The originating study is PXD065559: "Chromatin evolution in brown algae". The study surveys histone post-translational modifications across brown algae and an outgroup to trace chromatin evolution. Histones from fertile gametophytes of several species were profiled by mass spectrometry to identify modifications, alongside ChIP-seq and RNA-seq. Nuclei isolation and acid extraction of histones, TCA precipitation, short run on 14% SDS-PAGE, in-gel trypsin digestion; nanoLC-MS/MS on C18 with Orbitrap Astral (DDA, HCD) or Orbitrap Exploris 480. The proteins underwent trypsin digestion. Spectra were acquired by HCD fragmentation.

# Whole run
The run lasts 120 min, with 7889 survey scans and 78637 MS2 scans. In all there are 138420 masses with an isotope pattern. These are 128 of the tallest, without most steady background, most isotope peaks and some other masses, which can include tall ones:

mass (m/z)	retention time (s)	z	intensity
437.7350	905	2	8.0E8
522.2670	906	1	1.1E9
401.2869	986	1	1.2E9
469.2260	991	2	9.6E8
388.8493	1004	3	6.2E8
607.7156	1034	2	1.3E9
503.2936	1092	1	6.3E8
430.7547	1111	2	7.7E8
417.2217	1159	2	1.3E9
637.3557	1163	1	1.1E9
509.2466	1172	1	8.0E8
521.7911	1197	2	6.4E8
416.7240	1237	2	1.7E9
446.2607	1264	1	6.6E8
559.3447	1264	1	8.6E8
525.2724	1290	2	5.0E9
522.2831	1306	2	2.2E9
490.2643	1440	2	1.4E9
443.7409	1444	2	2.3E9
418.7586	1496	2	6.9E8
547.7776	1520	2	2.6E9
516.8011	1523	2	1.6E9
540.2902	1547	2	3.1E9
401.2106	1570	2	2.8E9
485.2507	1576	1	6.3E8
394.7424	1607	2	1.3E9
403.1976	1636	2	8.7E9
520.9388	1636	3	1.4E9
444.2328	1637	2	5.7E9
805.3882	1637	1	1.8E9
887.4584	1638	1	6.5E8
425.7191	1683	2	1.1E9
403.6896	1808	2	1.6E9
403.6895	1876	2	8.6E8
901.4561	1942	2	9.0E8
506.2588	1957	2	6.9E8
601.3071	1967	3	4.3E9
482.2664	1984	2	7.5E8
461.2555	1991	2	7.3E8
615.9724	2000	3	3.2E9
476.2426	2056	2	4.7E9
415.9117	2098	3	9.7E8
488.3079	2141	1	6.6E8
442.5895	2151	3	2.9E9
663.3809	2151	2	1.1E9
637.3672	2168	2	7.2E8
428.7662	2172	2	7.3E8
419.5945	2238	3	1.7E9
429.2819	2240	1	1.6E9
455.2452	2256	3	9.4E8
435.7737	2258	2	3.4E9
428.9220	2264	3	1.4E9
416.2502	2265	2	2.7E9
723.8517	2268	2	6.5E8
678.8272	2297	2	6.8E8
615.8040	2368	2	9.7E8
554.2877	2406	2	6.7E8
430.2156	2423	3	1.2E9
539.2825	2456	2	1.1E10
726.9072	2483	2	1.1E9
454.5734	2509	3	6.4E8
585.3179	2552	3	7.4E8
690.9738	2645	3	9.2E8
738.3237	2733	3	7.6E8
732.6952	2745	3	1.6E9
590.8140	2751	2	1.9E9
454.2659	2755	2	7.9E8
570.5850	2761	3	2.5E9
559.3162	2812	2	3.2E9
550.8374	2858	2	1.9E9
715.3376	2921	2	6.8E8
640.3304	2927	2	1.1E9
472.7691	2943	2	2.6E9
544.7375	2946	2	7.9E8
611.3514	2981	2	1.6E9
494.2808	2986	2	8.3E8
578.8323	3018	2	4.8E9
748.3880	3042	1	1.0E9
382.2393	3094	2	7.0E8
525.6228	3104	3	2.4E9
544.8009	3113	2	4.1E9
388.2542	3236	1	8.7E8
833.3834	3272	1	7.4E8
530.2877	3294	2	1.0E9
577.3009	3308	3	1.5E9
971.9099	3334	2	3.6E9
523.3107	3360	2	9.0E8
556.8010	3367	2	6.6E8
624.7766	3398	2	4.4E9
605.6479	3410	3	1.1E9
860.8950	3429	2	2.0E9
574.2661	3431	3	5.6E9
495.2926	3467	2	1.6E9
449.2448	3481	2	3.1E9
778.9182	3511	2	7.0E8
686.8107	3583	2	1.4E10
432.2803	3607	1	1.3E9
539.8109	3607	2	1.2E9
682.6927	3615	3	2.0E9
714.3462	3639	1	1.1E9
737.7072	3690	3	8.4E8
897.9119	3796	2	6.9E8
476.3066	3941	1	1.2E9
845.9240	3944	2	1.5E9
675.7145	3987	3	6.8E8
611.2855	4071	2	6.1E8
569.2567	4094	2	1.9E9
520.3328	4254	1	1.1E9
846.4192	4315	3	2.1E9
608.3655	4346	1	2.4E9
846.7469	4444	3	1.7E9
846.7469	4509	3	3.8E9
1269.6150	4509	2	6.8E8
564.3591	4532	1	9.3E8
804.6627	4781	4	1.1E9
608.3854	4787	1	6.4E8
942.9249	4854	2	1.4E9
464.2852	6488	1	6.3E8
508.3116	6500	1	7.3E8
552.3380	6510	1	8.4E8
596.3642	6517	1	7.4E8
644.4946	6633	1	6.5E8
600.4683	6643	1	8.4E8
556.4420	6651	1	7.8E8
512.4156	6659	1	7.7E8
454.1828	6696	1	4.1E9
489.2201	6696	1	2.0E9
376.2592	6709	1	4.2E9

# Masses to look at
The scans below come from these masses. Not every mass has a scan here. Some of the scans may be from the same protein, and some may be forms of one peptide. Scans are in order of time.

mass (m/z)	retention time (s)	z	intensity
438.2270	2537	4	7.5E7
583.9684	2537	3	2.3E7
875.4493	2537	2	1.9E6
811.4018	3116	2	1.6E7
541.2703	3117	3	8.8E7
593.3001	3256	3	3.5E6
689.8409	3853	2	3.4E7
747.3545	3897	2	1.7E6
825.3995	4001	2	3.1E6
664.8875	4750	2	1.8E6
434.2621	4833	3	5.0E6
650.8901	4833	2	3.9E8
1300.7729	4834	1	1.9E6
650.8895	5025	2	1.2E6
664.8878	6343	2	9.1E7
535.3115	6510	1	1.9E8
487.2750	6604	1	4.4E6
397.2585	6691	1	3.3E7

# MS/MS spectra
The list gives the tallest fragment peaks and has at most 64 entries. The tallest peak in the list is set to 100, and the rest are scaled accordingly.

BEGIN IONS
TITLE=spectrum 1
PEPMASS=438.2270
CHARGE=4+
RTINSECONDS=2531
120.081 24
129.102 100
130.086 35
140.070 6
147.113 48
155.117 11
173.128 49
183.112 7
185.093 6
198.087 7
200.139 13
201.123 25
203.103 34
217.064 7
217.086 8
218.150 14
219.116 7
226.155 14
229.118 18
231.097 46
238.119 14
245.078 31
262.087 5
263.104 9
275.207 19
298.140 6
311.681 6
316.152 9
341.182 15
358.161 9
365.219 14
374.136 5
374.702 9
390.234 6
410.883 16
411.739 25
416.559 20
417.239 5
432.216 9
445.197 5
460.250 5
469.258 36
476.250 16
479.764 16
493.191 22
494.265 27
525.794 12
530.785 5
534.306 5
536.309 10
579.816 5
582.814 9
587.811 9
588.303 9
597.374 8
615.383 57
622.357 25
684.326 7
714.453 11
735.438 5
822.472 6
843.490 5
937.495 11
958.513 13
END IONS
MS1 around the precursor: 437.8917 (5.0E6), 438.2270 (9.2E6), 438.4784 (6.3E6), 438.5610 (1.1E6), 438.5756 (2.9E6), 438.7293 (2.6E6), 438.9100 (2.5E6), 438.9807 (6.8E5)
Assigned peaks:
  147.113 y1
  275.207 y2
  390.234 y3
  615.383 y5
  714.453 y6
  843.490 y7
  958.513 y8
  479.764 y8++
  536.309 y9++
  579.816 y10++
  231.097 b2
  493.191 b4
  129.102 y1-H2O
  130.086 y1-NH3
  597.374 y5-H2O
  203.103 a2
  298.140 internal SLD-H2O
  316.152 internal SLD
  341.182 internal PKD
  358.161 internal LDE
  120.081 imm F
Possible peptides: {"TEFDVSLDEVPKDKK": "near certain, 99%"}
Source protein: 50S ribosomal protein L12 (rpl12, A0A6B7II65, Scytosiphon promiscuus)

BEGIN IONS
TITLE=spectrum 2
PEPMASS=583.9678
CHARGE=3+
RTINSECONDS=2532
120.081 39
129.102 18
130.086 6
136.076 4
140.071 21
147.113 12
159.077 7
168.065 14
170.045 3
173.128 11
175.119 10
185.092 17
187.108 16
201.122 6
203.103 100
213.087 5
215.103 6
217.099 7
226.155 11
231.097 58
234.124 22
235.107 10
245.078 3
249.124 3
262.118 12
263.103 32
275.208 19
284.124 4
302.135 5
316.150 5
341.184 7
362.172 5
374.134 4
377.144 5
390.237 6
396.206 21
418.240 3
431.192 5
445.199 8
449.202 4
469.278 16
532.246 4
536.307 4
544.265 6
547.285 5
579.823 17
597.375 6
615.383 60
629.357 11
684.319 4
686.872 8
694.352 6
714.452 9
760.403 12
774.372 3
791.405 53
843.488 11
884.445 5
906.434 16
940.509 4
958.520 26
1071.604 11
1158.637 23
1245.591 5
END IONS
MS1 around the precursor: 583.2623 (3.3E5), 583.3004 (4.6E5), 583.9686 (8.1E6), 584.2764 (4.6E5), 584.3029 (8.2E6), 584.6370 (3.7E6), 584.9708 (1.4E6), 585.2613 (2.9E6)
Same neutral mass as scan 1, in a different charge state and at about the same time. The peaks in common include scan 1's y2, y3, y5, y6, y7, y8, y9++ and y10++.
Assigned peaks:
  147.113 y1
  275.208 y2
  390.237 y3
  615.383 y5
  714.452 y6
  843.488 y7
  958.520 y8
  1071.604 y9
  536.307 y9++
  1158.637 y10
  579.823 y10++
  629.357 y11++
  686.872 y12++
  760.403 y13++
  231.097 b2
  129.102 y1-H2O
  130.086 y1-NH3
  187.108 y3-NH3++
  597.375 y5-H2O
  940.509 y8-H2O
  213.087 b2-H2O
  774.372 b7-H2O
  203.103 a2
  173.128 internal SL-CO
  201.122 internal SL
  215.103 internal DV
  226.155 internal PK
  235.107 internal FD-CO
  245.078 internal DE
  263.103 internal FD
  284.124 internal DVS-H2O
  302.135 internal DVS
  316.150 internal SLD
  341.184 internal PKD
  362.172 internal FDV
  449.202 internal FDVS
  469.278 internal PKDK
  120.081 imm F
Possible peptides: {"TEFDVSLDEVPKDKK": "near certain, 99%"}
Source protein: 50S ribosomal protein L12 (rpl12, A0A6B7II65, Scytosiphon promiscuus)

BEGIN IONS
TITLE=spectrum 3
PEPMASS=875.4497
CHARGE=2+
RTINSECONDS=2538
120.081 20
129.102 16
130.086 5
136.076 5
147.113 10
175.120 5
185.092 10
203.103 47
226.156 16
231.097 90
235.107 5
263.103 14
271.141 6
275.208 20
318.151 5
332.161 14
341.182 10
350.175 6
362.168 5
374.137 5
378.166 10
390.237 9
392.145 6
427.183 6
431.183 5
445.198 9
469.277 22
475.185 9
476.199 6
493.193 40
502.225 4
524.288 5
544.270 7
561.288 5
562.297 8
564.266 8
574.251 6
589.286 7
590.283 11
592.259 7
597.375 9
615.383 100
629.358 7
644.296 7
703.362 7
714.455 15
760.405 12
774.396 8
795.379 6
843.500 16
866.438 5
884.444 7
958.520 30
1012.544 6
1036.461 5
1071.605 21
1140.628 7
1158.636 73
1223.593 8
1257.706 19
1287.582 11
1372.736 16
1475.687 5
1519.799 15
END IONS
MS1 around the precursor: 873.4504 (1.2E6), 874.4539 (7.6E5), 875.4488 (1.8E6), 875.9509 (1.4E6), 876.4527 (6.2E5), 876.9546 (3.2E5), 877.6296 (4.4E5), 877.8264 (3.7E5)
Same neutral mass as scan 2, in a different charge state and at about the same time. The peaks in common include that scan's y5, y6, y7, y8, y9, y10, y11++ and y13++.
Assigned peaks:
  147.113 y1
  275.208 y2
  390.237 y3
  615.383 y5
  714.455 y6
  843.500 y7
  958.520 y8
  1071.605 y9
  1158.636 y10
  1257.706 y11
  629.358 y11++
  1372.736 y12
  1519.799 y13
  760.405 y13++
  231.097 b2
  378.166 b3
  493.193 b4
  592.259 b5
  1475.687 b13
  129.102 y1-H2O
  130.086 y1-NH3
  597.375 y5-H2O
  1140.628 y10-H2O
  475.185 b4-H2O
  574.251 b5-H2O
  203.103 a2
  350.175 a3
  564.266 a5
  866.438 p-H2O++
  226.156 internal PK
  235.107 internal FD-CO
  263.103 internal FD
  341.182 internal PKD
  362.168 internal FDV
  374.137 internal EFD-H2O
  392.145 internal EFD
  469.277 internal PKDK
  120.081 imm F
Possible peptides: {"TEFDVSLDEVPKDKK": "near certain, 99%"}
Source protein: 50S ribosomal protein L12 (rpl12, A0A6B7II65, Scytosiphon promiscuus)

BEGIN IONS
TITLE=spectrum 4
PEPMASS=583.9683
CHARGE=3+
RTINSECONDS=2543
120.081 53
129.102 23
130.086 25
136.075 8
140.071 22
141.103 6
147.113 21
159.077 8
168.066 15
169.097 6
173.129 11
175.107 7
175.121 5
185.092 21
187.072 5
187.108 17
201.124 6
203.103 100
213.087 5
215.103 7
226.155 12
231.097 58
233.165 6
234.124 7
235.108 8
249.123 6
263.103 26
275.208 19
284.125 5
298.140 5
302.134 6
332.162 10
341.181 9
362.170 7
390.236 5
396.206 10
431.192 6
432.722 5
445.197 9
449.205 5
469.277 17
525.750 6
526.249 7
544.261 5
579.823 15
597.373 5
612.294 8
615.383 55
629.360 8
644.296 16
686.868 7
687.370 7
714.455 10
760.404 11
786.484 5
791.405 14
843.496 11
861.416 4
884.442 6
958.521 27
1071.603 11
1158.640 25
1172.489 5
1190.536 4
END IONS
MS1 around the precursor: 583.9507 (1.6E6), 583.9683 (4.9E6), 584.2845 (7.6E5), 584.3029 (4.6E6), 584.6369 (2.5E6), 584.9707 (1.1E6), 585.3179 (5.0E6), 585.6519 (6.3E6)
The same precursor as scan 2 and at about the same time. The peaks in common include that scan's y7, y8, y9, y10, y10++, y11++, y12++ and y13++.
Assigned peaks:
  147.113 y1
  275.208 y2
  390.236 y3
  615.383 y5
  714.455 y6
  843.496 y7
  958.521 y8
  1071.603 y9
  1158.640 y10
  579.823 y10++
  629.360 y11++
  686.868 y12++
  760.404 y13++
  231.097 b2
  129.102 y1-H2O
  130.086 y1-NH3
  187.108 y3-NH3++
  597.373 y5-H2O
  213.087 b2-H2O
  203.103 a2
  173.129 internal SL-CO
  201.124 internal SL
  215.103 internal DV
  226.155 internal PK
  235.108 internal FD-CO
  263.103 internal FD
  284.125 internal DVS-H2O
  302.134 internal DVS
  341.181 internal PKD
  362.170 internal FDV
  449.205 internal FDVS
  469.277 internal PKDK
  120.081 imm F
  687.370 y12++ iso1
Possible peptides: {"TEFDVSLDEVPKDKK": "near certain, 99%"}
Source protein: 50S ribosomal protein L12 (rpl12, A0A6B7II65, Scytosiphon promiscuus)

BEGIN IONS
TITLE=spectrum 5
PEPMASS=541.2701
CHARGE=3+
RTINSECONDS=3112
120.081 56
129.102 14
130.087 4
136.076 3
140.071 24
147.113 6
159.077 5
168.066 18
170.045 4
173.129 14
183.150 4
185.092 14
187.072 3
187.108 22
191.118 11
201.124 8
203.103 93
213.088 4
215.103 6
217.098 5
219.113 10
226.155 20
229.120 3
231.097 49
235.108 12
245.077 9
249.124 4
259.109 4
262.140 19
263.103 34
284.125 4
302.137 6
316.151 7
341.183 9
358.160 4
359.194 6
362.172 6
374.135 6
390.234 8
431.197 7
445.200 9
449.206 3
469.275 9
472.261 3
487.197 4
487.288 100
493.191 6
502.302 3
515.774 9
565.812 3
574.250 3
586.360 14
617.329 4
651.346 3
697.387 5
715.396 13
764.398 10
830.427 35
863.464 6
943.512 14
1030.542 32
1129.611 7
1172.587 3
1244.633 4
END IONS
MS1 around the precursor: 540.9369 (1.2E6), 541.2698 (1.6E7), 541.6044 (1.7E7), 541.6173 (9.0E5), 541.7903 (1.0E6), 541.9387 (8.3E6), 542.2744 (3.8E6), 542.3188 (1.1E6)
Against scan 1, the neutral mass is about 128.09 Da lighter. Recurring here: that scan's b2, b4 and y1. Shifted by that mass: that scan's y3 to 262.140 (y2 here), y5 to 487.288 (y4 here), y6 to 586.360 (y5 here), y7 to 715.396 (y6 here), y8 to 830.427 (y7 here).
Assigned peaks:
  147.113 y1
  262.140 y2
  390.234 y3
  487.288 y4
  586.360 y5
  715.396 y6
  830.427 y7
  943.512 y8
  472.261 y8++
  1030.542 y9
  515.774 y9++
  1129.611 y10
  1244.633 y11
  231.097 b2
  493.191 b4
  129.102 y1-H2O
  130.087 y1-NH3
  187.108 y3-NH3++
  469.275 y4-H2O
  697.387 y6-H2O
  213.088 b2-H2O
  574.250 b5-H2O
  203.103 a2
  173.129 internal SL-CO
  201.124 internal SL
  215.103 internal DV
  226.155 internal PK
  229.120 internal LD
  235.108 internal FD-CO
  245.077 internal DE
  263.103 internal FD
  284.125 internal DVS-H2O
  302.137 internal DVS
  316.151 internal SLD
  341.183 internal PKD
  358.160 internal LDE
  362.172 internal FDV
  449.206 internal FDVS
  120.081 imm F
Possible peptides: {"TEFDVSLDEVPKDK": "near certain, 99%"}
Source protein: 50S ribosomal protein L12 (rpl12, A0A6B7II65, Scytosiphon promiscuus)

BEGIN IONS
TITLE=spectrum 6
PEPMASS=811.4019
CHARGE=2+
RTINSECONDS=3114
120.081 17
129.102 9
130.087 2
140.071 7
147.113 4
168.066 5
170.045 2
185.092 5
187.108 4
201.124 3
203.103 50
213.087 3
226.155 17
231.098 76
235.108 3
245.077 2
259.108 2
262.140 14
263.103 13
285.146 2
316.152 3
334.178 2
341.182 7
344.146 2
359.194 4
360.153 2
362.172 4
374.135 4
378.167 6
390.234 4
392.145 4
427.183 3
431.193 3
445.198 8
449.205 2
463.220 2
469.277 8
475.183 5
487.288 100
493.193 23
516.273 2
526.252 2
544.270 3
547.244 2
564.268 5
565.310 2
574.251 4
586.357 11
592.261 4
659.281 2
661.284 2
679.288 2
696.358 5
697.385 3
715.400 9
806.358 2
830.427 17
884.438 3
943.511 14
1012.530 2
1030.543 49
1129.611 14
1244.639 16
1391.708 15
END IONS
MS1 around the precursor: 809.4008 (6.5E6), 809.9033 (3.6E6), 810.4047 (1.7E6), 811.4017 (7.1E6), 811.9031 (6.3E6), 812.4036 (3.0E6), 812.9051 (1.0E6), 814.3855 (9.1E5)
The same neutral mass as scan 5, in a different charge state and at about the same time. The peaks in common include scan 5's y4, y5, y6, y7, y8, y9, y10 and y11.
Assigned peaks:
  147.113 y1
  262.140 y2
  390.234 y3
  487.288 y4
  586.357 y5
  715.400 y6
  830.427 y7
  943.511 y8
  1030.543 y9
  1129.611 y10
  565.310 y10++
  1244.639 y11
  1391.708 y12
  696.358 y12++
  231.098 b2
  378.167 b3
  493.193 b4
  592.261 b5
  679.288 b6
  129.102 y1-H2O
  130.087 y1-NH3
  469.277 y4-H2O
  697.385 y6-H2O
  1012.530 y9-H2O
  213.087 b2-H2O
  360.153 b3-H2O
  475.183 b4-H2O
  574.251 b5-H2O
  661.284 b6-H2O
  203.103 a2
  564.268 a5
  187.108 internal VS
  201.124 internal SL
  226.155 internal PK
  235.108 internal FD-CO
  245.077 internal DE
  263.103 internal FD
  316.152 internal SLD
  341.182 internal PKD
  344.146 internal DEV
  362.172 internal FDV
  374.135 internal EFD-H2O
  392.145 internal EFD
  449.205 internal FDVS
  120.081 imm F
Possible peptides: {"TEFDVSLDEVPKDK": "near certain, 99%"}
Source protein: 50S ribosomal protein L12 (rpl12, A0A6B7II65, Scytosiphon promiscuus)

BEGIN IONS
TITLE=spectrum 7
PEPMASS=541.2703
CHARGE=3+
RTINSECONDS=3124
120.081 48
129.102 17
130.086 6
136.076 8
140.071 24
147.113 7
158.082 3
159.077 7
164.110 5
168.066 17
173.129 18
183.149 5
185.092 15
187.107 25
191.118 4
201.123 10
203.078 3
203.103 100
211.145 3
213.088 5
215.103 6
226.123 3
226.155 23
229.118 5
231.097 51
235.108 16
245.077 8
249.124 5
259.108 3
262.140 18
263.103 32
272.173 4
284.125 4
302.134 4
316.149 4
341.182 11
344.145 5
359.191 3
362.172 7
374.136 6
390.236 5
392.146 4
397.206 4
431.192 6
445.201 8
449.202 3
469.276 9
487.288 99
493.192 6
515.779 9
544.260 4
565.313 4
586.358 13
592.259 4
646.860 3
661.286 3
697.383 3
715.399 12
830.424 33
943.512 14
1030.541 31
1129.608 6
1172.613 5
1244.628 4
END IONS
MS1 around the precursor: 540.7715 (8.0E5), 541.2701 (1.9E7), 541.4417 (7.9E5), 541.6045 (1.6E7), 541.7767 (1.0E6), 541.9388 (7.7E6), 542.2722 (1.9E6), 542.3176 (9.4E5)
Same neutral mass as scan 6, in a different charge state and at about the same time. Recurring here: scan 6's y5, y6, y7, y8, y9, y10, y10++ and y11.
Assigned peaks:
  147.113 y1
  262.140 y2
  390.236 y3
  487.288 y4
  586.358 y5
  715.399 y6
  830.424 y7
  943.512 y8
  1030.541 y9
  515.779 y9++
  1129.608 y10
  565.313 y10++
  1244.628 y11
  231.097 b2
  493.192 b4
  592.259 b5
  129.102 y1-H2O
  130.086 y1-NH3
  187.107 y3-NH3++
  469.276 y4-H2O
  697.383 y6-H2O
  213.088 b2-H2O
  661.286 b6-H2O
  203.103 a2
  173.129 internal SL-CO
  201.123 internal SL
  215.103 internal DV
  226.155 internal PK
  229.118 internal LD
  235.108 internal FD-CO
  245.077 internal DE
  263.103 internal FD
  284.125 internal DVS-H2O
  302.134 internal DVS
  316.149 internal SLD
  341.182 internal PKD
  344.145 internal DEV
  362.172 internal FDV
  374.136 internal EFD-H2O
  392.146 internal EFD
  449.202 internal FDVS
  120.081 imm F
Possible peptides: {"TEFDVSLDEVPKDK": "near certain, 99%"}
Source protein: 50S ribosomal protein L12 (rpl12, A0A6B7II65, Scytosiphon promiscuus)

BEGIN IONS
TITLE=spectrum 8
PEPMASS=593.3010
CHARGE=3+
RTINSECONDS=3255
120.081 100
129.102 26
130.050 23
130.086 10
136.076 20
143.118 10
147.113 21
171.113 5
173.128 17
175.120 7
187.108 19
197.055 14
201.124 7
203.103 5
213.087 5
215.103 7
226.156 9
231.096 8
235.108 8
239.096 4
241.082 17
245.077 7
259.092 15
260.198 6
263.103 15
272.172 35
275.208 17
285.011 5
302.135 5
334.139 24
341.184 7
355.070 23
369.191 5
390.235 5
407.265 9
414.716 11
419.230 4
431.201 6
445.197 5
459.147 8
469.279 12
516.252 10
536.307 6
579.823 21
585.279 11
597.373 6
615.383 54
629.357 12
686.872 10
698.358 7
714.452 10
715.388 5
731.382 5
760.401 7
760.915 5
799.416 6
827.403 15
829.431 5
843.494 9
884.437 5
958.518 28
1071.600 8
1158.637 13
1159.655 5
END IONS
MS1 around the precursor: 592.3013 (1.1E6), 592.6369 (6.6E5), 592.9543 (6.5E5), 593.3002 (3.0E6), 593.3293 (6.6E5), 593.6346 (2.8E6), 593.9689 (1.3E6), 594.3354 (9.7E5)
Compared with scan 3, the neutral mass is about 28.00 Da heavier. Recurring here: scan 3's y5, y6, y7, y8, y9, y10, y11++ and y13++. Moved by the same mass: that scan's b2 to 259.092.
Assigned peaks:
  147.113 y1
  275.208 y2
  390.235 y3
  615.383 y5
  714.452 y6
  843.494 y7
  958.518 y8
  1071.600 y9
  536.307 y9++
  1158.637 y10
  579.823 y10++
  629.357 y11++
  686.872 y12++
  760.401 y13++
  130.050 b1
  259.092 b2
  129.102 y1-H2O
  130.086 y1-NH3
  187.108 y3-NH3++
  597.373 y5-H2O
  241.082 b2-H2O
  231.096 a2
  173.128 internal SL-CO
  201.124 internal SL
  215.103 internal DV
  226.156 internal PK
  235.108 internal FD-CO
  245.077 internal DE
  263.103 internal FD
  302.135 internal DVS
  341.184 internal PKD
  469.279 internal PKDK
  120.081 imm F
Possible peptides: {"(fo)-TEFDVSLDEVPKDKK": "likely, 75%", "T(fo)EFDVSLDEVPKDKK": "long shot, 10%"}
Positional isomers that this scan does not fully resolve.
Source protein: 50S ribosomal protein L12 (rpl12, A0A6B7II65, Scytosiphon promiscuus)

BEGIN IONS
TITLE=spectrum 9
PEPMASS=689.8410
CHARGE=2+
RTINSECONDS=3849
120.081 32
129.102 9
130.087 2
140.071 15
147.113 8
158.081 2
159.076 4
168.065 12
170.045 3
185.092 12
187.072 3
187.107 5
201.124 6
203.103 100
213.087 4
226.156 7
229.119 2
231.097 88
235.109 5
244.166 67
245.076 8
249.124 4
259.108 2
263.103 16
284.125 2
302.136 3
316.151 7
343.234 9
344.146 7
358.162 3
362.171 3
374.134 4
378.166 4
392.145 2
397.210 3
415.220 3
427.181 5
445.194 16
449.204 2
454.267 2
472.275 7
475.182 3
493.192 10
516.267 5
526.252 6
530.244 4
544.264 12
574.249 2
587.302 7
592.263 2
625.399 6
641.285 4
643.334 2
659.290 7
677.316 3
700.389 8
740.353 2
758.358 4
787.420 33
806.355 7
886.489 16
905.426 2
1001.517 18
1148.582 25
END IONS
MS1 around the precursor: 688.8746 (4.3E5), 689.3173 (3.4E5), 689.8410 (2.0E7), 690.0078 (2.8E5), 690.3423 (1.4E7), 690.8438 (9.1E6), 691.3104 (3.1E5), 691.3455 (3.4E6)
Against scan 5, the neutral mass is about 243.12 Da lighter. Shared peaks include that scan's b2, b4 and y1. Moved by the same mass: that scan's y4 to 244.166 (y2 here), y5 to 343.234 (y3 here), y6 to 472.275 (y4 here), y7 to 587.302 (y5 here), y8 to 700.389 (y6 here).
Assigned peaks:
  147.113 y1
  244.166 y2
  343.234 y3
  472.275 y4
  587.302 y5
  700.389 y6
  787.420 y7
  886.489 y8
  1001.517 y9
  1148.582 y10
  231.097 b2
  378.166 b3
  493.192 b4
  592.263 b5
  129.102 y1-H2O
  130.087 y1-NH3
  226.156 y2-H2O
  454.267 y4-H2O
  213.087 b2-H2O
  475.182 b4-H2O
  574.249 b5-H2O
  203.103 a2
  187.107 internal VS
  201.124 internal SL
  229.119 internal LD
  235.109 internal FD-CO
  245.076 internal DE
  263.103 internal FD
  284.125 internal DVS-H2O
  302.136 internal DVS
  316.151 internal SLD
  344.146 internal DEV
  358.162 internal LDE
  362.171 internal FDV
  374.134 internal EFD-H2O
  392.145 internal EFD
  415.220 internal DVSL
  445.194 internal SLDE
  449.204 internal FDVS
  120.081 imm F
Possible peptides: {"TEFDVSLDEVPK": "near certain, 99%"}
Source protein: 50S ribosomal protein L12 (rpl12, A0A6B7II65, Scytosiphon promiscuus)

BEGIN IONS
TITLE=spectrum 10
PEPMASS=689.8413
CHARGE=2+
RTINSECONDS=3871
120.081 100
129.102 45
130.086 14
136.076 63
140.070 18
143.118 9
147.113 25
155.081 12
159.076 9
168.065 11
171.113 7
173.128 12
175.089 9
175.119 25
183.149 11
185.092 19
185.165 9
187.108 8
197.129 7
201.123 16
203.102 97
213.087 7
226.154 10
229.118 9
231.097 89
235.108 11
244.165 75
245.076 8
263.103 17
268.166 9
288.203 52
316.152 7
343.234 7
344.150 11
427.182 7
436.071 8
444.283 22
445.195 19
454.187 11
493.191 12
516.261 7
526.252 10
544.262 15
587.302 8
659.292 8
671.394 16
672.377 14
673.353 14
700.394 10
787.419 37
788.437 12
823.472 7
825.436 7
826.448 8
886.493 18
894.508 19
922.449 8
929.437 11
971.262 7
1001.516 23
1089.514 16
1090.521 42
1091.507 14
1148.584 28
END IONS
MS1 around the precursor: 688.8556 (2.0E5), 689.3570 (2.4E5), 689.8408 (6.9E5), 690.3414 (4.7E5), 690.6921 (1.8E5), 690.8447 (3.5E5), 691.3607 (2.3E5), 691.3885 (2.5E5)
Same precursor as scan 9 and at about the same time. The peaks in common include scan 9's y2, y3, y5, y6, y7, y8, y9 and y10.
Assigned peaks:
  147.113 y1
  244.165 y2
  343.234 y3
  587.302 y5
  700.394 y6
  787.419 y7
  886.493 y8
  1001.516 y9
  1148.584 y10
  231.097 b2
  493.191 b4
  129.102 y1-H2O
  130.086 y1-NH3
  226.154 y2-H2O
  213.087 b2-H2O
  203.102 a2
  173.128 internal SL-CO
  187.108 internal VS
  197.129 internal VP
  201.123 internal SL
  229.118 internal LD
  235.108 internal FD-CO
  245.076 internal DE
  263.103 internal FD
  316.152 internal SLD
  445.195 internal SLDE
  120.081 imm F
Possible peptides: {"TEFDVSLDEVPK": "near certain, 99%"}
Source protein: 50S ribosomal protein L12 (rpl12, A0A6B7II65, Scytosiphon promiscuus)

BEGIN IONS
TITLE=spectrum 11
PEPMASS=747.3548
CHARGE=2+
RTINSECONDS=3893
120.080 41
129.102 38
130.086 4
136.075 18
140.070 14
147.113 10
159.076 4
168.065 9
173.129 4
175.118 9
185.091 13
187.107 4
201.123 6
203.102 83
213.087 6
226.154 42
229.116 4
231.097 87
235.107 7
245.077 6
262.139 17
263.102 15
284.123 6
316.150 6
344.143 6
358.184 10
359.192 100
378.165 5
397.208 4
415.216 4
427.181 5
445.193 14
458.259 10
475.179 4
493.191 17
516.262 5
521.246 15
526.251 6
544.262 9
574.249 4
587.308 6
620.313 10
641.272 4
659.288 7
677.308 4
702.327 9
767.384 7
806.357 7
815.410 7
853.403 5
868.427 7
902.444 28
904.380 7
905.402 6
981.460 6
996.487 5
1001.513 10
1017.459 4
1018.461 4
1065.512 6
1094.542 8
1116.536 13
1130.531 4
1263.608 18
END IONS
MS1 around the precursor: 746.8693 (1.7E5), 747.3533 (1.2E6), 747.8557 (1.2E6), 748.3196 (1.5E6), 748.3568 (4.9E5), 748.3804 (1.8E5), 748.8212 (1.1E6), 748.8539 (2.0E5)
Relative to scan 10, this peptide measures about 115.03 Da heavier. The peaks in common include scan 10's b2 and b4. Moved by the same mass: that scan's y1 to 262.139 (y2 here), y2 to 359.192 (y3 here), y3 to 458.259 (y4 here), y5 to 702.327 (y6 here), y6 to 815.410 (y7 here).
Assigned peaks:
  262.139 y2
  359.192 y3
  458.259 y4
  702.327 y6
  815.410 y7
  902.444 y8
  1001.513 y9
  1116.536 y10
  1263.608 y11
  231.097 b2
  378.165 b3
  493.191 b4
  213.087 b2-H2O
  475.179 b4-H2O
  574.249 b5-H2O
  203.102 a2
  173.129 internal SL-CO
  187.107 internal VS
  201.123 internal SL
  226.154 internal PK
  229.116 internal LD
  235.107 internal FD-CO
  245.077 internal DE
  263.102 internal FD
  316.150 internal SLD
  344.143 internal DEV
  415.216 internal DVSL
  445.193 internal SLDE
  120.080 imm F
Possible peptides: {"TEFDVSLDEVPKD": "near certain, 99%"}
Source protein: 50S ribosomal protein L12 (rpl12, A0A6B7II65, Scytosiphon promiscuus)

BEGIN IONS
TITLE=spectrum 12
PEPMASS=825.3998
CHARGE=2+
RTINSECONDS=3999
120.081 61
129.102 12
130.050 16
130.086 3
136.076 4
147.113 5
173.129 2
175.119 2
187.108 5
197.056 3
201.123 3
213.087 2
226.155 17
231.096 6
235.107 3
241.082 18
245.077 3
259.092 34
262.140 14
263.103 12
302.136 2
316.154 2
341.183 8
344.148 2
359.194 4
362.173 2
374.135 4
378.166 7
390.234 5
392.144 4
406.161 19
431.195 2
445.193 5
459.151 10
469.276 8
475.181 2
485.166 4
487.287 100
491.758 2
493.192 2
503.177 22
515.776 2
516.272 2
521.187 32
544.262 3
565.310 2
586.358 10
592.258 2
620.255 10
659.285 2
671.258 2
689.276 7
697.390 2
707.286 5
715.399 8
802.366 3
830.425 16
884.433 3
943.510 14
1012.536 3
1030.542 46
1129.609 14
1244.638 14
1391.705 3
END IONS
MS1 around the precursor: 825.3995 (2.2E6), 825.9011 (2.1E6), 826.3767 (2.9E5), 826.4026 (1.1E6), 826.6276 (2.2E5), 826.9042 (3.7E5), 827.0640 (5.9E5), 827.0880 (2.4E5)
Against scan 6, the neutral mass is about 28.00 Da heavier. Shared peaks include that scan's y6, y7, y8, y9, y10, y10++, y11 and y12. Shifted by that mass: scan 6's b2 to 259.092, b3 to 406.161, b4 to 521.187, b5 to 620.255, b6 to 707.286.
Assigned peaks:
  147.113 y1
  262.140 y2
  390.234 y3
  487.287 y4
  586.358 y5
  715.399 y6
  830.425 y7
  943.510 y8
  1030.542 y9
  515.776 y9++
  1129.609 y10
  565.310 y10++
  1244.638 y11
  1391.705 y12
  130.050 b1
  259.092 b2
  406.161 b3
  521.187 b4
  620.255 b5
  707.286 b6
  129.102 y1-H2O
  130.086 y1-NH3
  469.276 y4-H2O
  697.390 y6-H2O
  1012.536 y9-H2O
  241.082 b2-H2O
  503.177 b4-H2O
  689.276 b6-H2O
  802.366 b7-H2O
  231.096 a2
  378.166 a3
  493.192 a4
  592.258 a5
  173.129 internal SL-CO
  187.108 internal VS
  201.123 internal SL
  226.155 internal PK
  235.107 internal FD-CO
  245.077 internal DE
  263.103 internal FD
  302.136 internal DVS
  341.183 internal PKD
  362.173 internal FDV
  374.135 internal EFD-H2O
  392.144 internal EFD
  445.193 internal SLDE
  120.081 imm F
Possible peptides: {"(fo)-TEFDVSLDEVPKDK": "very likely, 85%", "something else": "long shot, 15%"}
Source protein: 50S ribosomal protein L12 (rpl12, A0A6B7II65, Scytosiphon promiscuus)

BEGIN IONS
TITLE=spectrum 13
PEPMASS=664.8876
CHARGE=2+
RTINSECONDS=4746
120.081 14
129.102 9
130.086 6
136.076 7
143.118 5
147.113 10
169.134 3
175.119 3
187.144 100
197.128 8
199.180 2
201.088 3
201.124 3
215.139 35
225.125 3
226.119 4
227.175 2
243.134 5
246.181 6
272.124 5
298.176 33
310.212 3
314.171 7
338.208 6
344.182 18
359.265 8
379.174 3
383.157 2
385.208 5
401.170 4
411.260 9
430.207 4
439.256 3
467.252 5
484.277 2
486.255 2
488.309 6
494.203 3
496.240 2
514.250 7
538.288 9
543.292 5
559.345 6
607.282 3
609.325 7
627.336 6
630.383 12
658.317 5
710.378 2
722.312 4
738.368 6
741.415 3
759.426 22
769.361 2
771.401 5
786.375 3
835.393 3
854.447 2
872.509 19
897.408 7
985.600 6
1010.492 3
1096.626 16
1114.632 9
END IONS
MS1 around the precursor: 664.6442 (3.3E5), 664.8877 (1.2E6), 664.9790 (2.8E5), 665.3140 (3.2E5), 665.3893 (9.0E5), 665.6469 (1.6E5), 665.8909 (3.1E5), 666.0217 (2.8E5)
Assigned peaks:
  147.113 y1
  246.181 y2
  359.265 y3
  488.309 y4
  559.345 y5
  630.383 y6
  759.426 y7
  872.509 y8
  985.600 y9
  1114.632 y10
  215.139 b2
  344.182 b3
  129.102 y1-H2O
  130.086 y1-NH3
  741.415 y7-H2O
  1096.626 y10-H2O
  197.128 b2-H2O
  439.256 b4-H2O
  187.144 a2
  199.180 internal LL-CO
  201.088 internal EA
  225.125 internal LT(fo)-H2O
  227.175 internal LL
  243.134 internal LT(fo)
  272.124 internal EAA
  314.171 internal LEA
  385.208 internal LEAA
  401.170 internal EAAE
Possible peptides: {"TLT(fo)LLEAAELVK": "very likely, 85%", "(fo)-TLTLLEAAELVK": "long shot, 5%"}
Positional isomers that this scan does not fully resolve.
Source protein: 50S ribosomal protein L12 (rpl12, A0A6B7II65, Scytosiphon promiscuus)

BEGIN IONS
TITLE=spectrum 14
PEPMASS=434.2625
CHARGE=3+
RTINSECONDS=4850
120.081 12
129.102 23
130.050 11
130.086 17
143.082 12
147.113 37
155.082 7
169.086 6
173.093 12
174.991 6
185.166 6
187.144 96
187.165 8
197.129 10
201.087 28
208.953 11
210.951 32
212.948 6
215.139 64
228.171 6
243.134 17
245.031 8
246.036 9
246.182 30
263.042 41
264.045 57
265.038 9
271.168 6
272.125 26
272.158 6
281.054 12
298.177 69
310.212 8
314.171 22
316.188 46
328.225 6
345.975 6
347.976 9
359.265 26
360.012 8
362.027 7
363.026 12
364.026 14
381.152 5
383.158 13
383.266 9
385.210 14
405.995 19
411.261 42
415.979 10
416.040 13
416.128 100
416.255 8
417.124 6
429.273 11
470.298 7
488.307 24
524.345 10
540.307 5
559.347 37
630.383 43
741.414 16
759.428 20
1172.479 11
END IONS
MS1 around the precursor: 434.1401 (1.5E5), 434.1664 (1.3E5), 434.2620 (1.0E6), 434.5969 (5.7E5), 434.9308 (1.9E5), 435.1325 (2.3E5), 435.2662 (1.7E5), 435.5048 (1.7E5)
Against scan 13, this peptide measures about 27.99 Da lighter. Shared peaks include scan 13's b2, y1, y2, y3, y4, y5, y6 and y7. Moved by the same mass: scan 13's b3 to 316.188.
Assigned peaks:
  147.113 y1
  246.182 y2
  359.265 y3
  488.307 y4
  559.347 y5
  630.383 y6
  759.428 y7
  215.139 b2
  316.188 b3
  429.273 b4
  129.102 y1-H2O
  130.086 y1-NH3
  228.171 y2-H2O
  470.298 y4-H2O
  271.168 y5-H2O++
  741.414 y7-H2O
  197.129 b2-H2O
  298.177 b3-H2O
  411.261 b4-H2O
  524.345 b5-H2O
  187.144 a2
  143.082 internal AA
  173.093 internal EA-CO
  201.087 internal EA
  243.134 internal LE
  272.125 internal EAA
  310.212 internal LTL-H2O
  314.171 internal LEA
  328.225 internal LTL
  385.210 internal LEAA
Possible peptides: {"TLTLLEAAELVK": "near certain, 99%"}
Source protein: 50S ribosomal protein L12 (rpl12, A0A6B7II65, Scytosiphon promiscuus)

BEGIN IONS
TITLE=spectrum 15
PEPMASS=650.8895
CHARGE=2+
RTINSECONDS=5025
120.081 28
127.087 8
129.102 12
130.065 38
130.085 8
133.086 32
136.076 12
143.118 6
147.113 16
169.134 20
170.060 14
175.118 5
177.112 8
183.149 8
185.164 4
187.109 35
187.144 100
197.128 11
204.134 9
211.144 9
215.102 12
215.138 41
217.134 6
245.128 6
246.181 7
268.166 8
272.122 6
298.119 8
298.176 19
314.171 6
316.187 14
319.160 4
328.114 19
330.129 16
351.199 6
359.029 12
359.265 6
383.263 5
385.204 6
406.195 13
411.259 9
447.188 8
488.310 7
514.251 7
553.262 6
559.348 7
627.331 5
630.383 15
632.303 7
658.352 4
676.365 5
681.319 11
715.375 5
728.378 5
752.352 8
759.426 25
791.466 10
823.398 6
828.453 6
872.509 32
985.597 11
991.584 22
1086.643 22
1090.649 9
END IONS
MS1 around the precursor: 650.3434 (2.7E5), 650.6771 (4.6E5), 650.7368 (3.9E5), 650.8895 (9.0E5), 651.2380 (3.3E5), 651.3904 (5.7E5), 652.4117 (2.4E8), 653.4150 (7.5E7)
Same neutral mass as scan 14, in a different charge state, but 3 min later. Shared peaks include that scan's b3, y1, y2, y3, y4, y5, y6 and y7.
Assigned peaks:
  147.113 y1
  246.181 y2
  359.265 y3
  488.310 y4
  559.348 y5
  630.383 y6
  759.426 y7
  872.509 y8
  985.597 y9
  1086.643 y10
  215.138 b2
  316.187 b3
  129.102 y1-H2O
  130.085 y1-NH3
  197.128 b2-H2O
  298.176 b3-H2O
  411.259 b4-H2O
  187.144 a2
  272.122 internal EAA
  314.171 internal LEA
Possible peptides: {"TLTLLEAAELVK": "near certain, 99%"}
Source protein: 50S ribosomal protein L12 (rpl12, A0A6B7II65, Scytosiphon promiscuus)

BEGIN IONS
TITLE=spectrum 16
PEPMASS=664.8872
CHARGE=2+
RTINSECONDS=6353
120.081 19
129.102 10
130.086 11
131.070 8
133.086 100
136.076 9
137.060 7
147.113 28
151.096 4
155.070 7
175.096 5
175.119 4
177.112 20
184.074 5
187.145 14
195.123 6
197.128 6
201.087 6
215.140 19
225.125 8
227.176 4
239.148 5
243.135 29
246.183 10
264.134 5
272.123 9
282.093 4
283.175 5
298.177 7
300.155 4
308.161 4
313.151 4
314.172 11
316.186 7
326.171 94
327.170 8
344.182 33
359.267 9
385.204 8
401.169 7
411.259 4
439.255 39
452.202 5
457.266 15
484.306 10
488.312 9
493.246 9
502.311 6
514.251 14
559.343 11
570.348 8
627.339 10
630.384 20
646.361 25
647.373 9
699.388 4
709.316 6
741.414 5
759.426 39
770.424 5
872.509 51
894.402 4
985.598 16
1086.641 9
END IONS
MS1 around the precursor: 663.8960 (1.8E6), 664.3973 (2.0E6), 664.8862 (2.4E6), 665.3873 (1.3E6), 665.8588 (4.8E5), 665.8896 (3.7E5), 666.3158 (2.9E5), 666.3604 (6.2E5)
Same precursor as scan 13, but 27 min later. A modification may sit on another residue here, which would move the fragments between the two sites. Shared peaks include that scan's y2, y3, y4, y5, y6, y7, y8 and y9.
Assigned peaks:
  147.113 y1
  246.183 y2
  359.267 y3
  488.312 y4
  559.343 y5
  630.384 y6
  759.426 y7
  872.509 y8
  985.598 y9
  1086.641 y10
  243.135 b2
  344.182 b3
  457.266 b4
  570.348 b5
  699.388 b6
  770.424 b7
  129.102 y1-H2O
  130.086 y1-NH3
  741.414 y7-H2O
  225.125 b2-H2O
  326.171 b3-H2O
  439.255 b4-H2O
  215.140 a2
  316.186 a3
  201.087 internal EA
  227.176 internal LL
  272.123 internal EAA
  314.172 internal LEA
  401.169 internal EAAE
Possible peptides: {"(fo)-TLTLLEAAELVK": "very likely, 90%"}
Source protein: 50S ribosomal protein L12 (rpl12, A0A6B7II65, Scytosiphon promiscuus)

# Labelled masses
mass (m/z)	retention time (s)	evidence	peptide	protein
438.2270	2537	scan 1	TEFDVSLDEVPKDKK	rpl12
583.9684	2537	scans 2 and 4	TEFDVSLDEVPKDKK	rpl12
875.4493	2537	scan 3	TEFDVSLDEVPKDKK	rpl12
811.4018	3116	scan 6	TEFDVSLDEVPKDK	rpl12
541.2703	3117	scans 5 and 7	TEFDVSLDEVPKDK	rpl12
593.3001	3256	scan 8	(fo)-TEFDVSLDEVPKDKK (site uncertain)	rpl12
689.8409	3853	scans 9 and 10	TEFDVSLDEVPK	rpl12
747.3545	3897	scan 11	TEFDVSLDEVPKD	rpl12
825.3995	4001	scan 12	(fo)-TEFDVSLDEVPKDK	rpl12
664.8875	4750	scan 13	TLT(fo)LLEAAELVK (site uncertain)	rpl12
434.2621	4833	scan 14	TLTLLEAAELVK	rpl12
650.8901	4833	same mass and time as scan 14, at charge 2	TLTLLEAAELVK	rpl12
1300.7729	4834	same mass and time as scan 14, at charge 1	TLTLLEAAELVK	rpl12
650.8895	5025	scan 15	TLTLLEAAELVK	rpl12
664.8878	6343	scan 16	(fo)-TLTLLEAAELVK	rpl12
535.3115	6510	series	likely a PEG-type polymer or detergent, one of a series 44.026 Da apart in neutral mass	-
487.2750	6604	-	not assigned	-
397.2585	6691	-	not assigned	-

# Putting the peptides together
- Scans 1, 2, 3, 4, 5, 6, 7, 8, 9, 10, 11, 12, 13, 14, 15 and 16: 5 peptides of 50S ribosomal protein L12 (rpl12, A0A6B7II65, Scytosiphon promiscuus). These scans cover residues 14-25 and 61-75 of its 130 residues.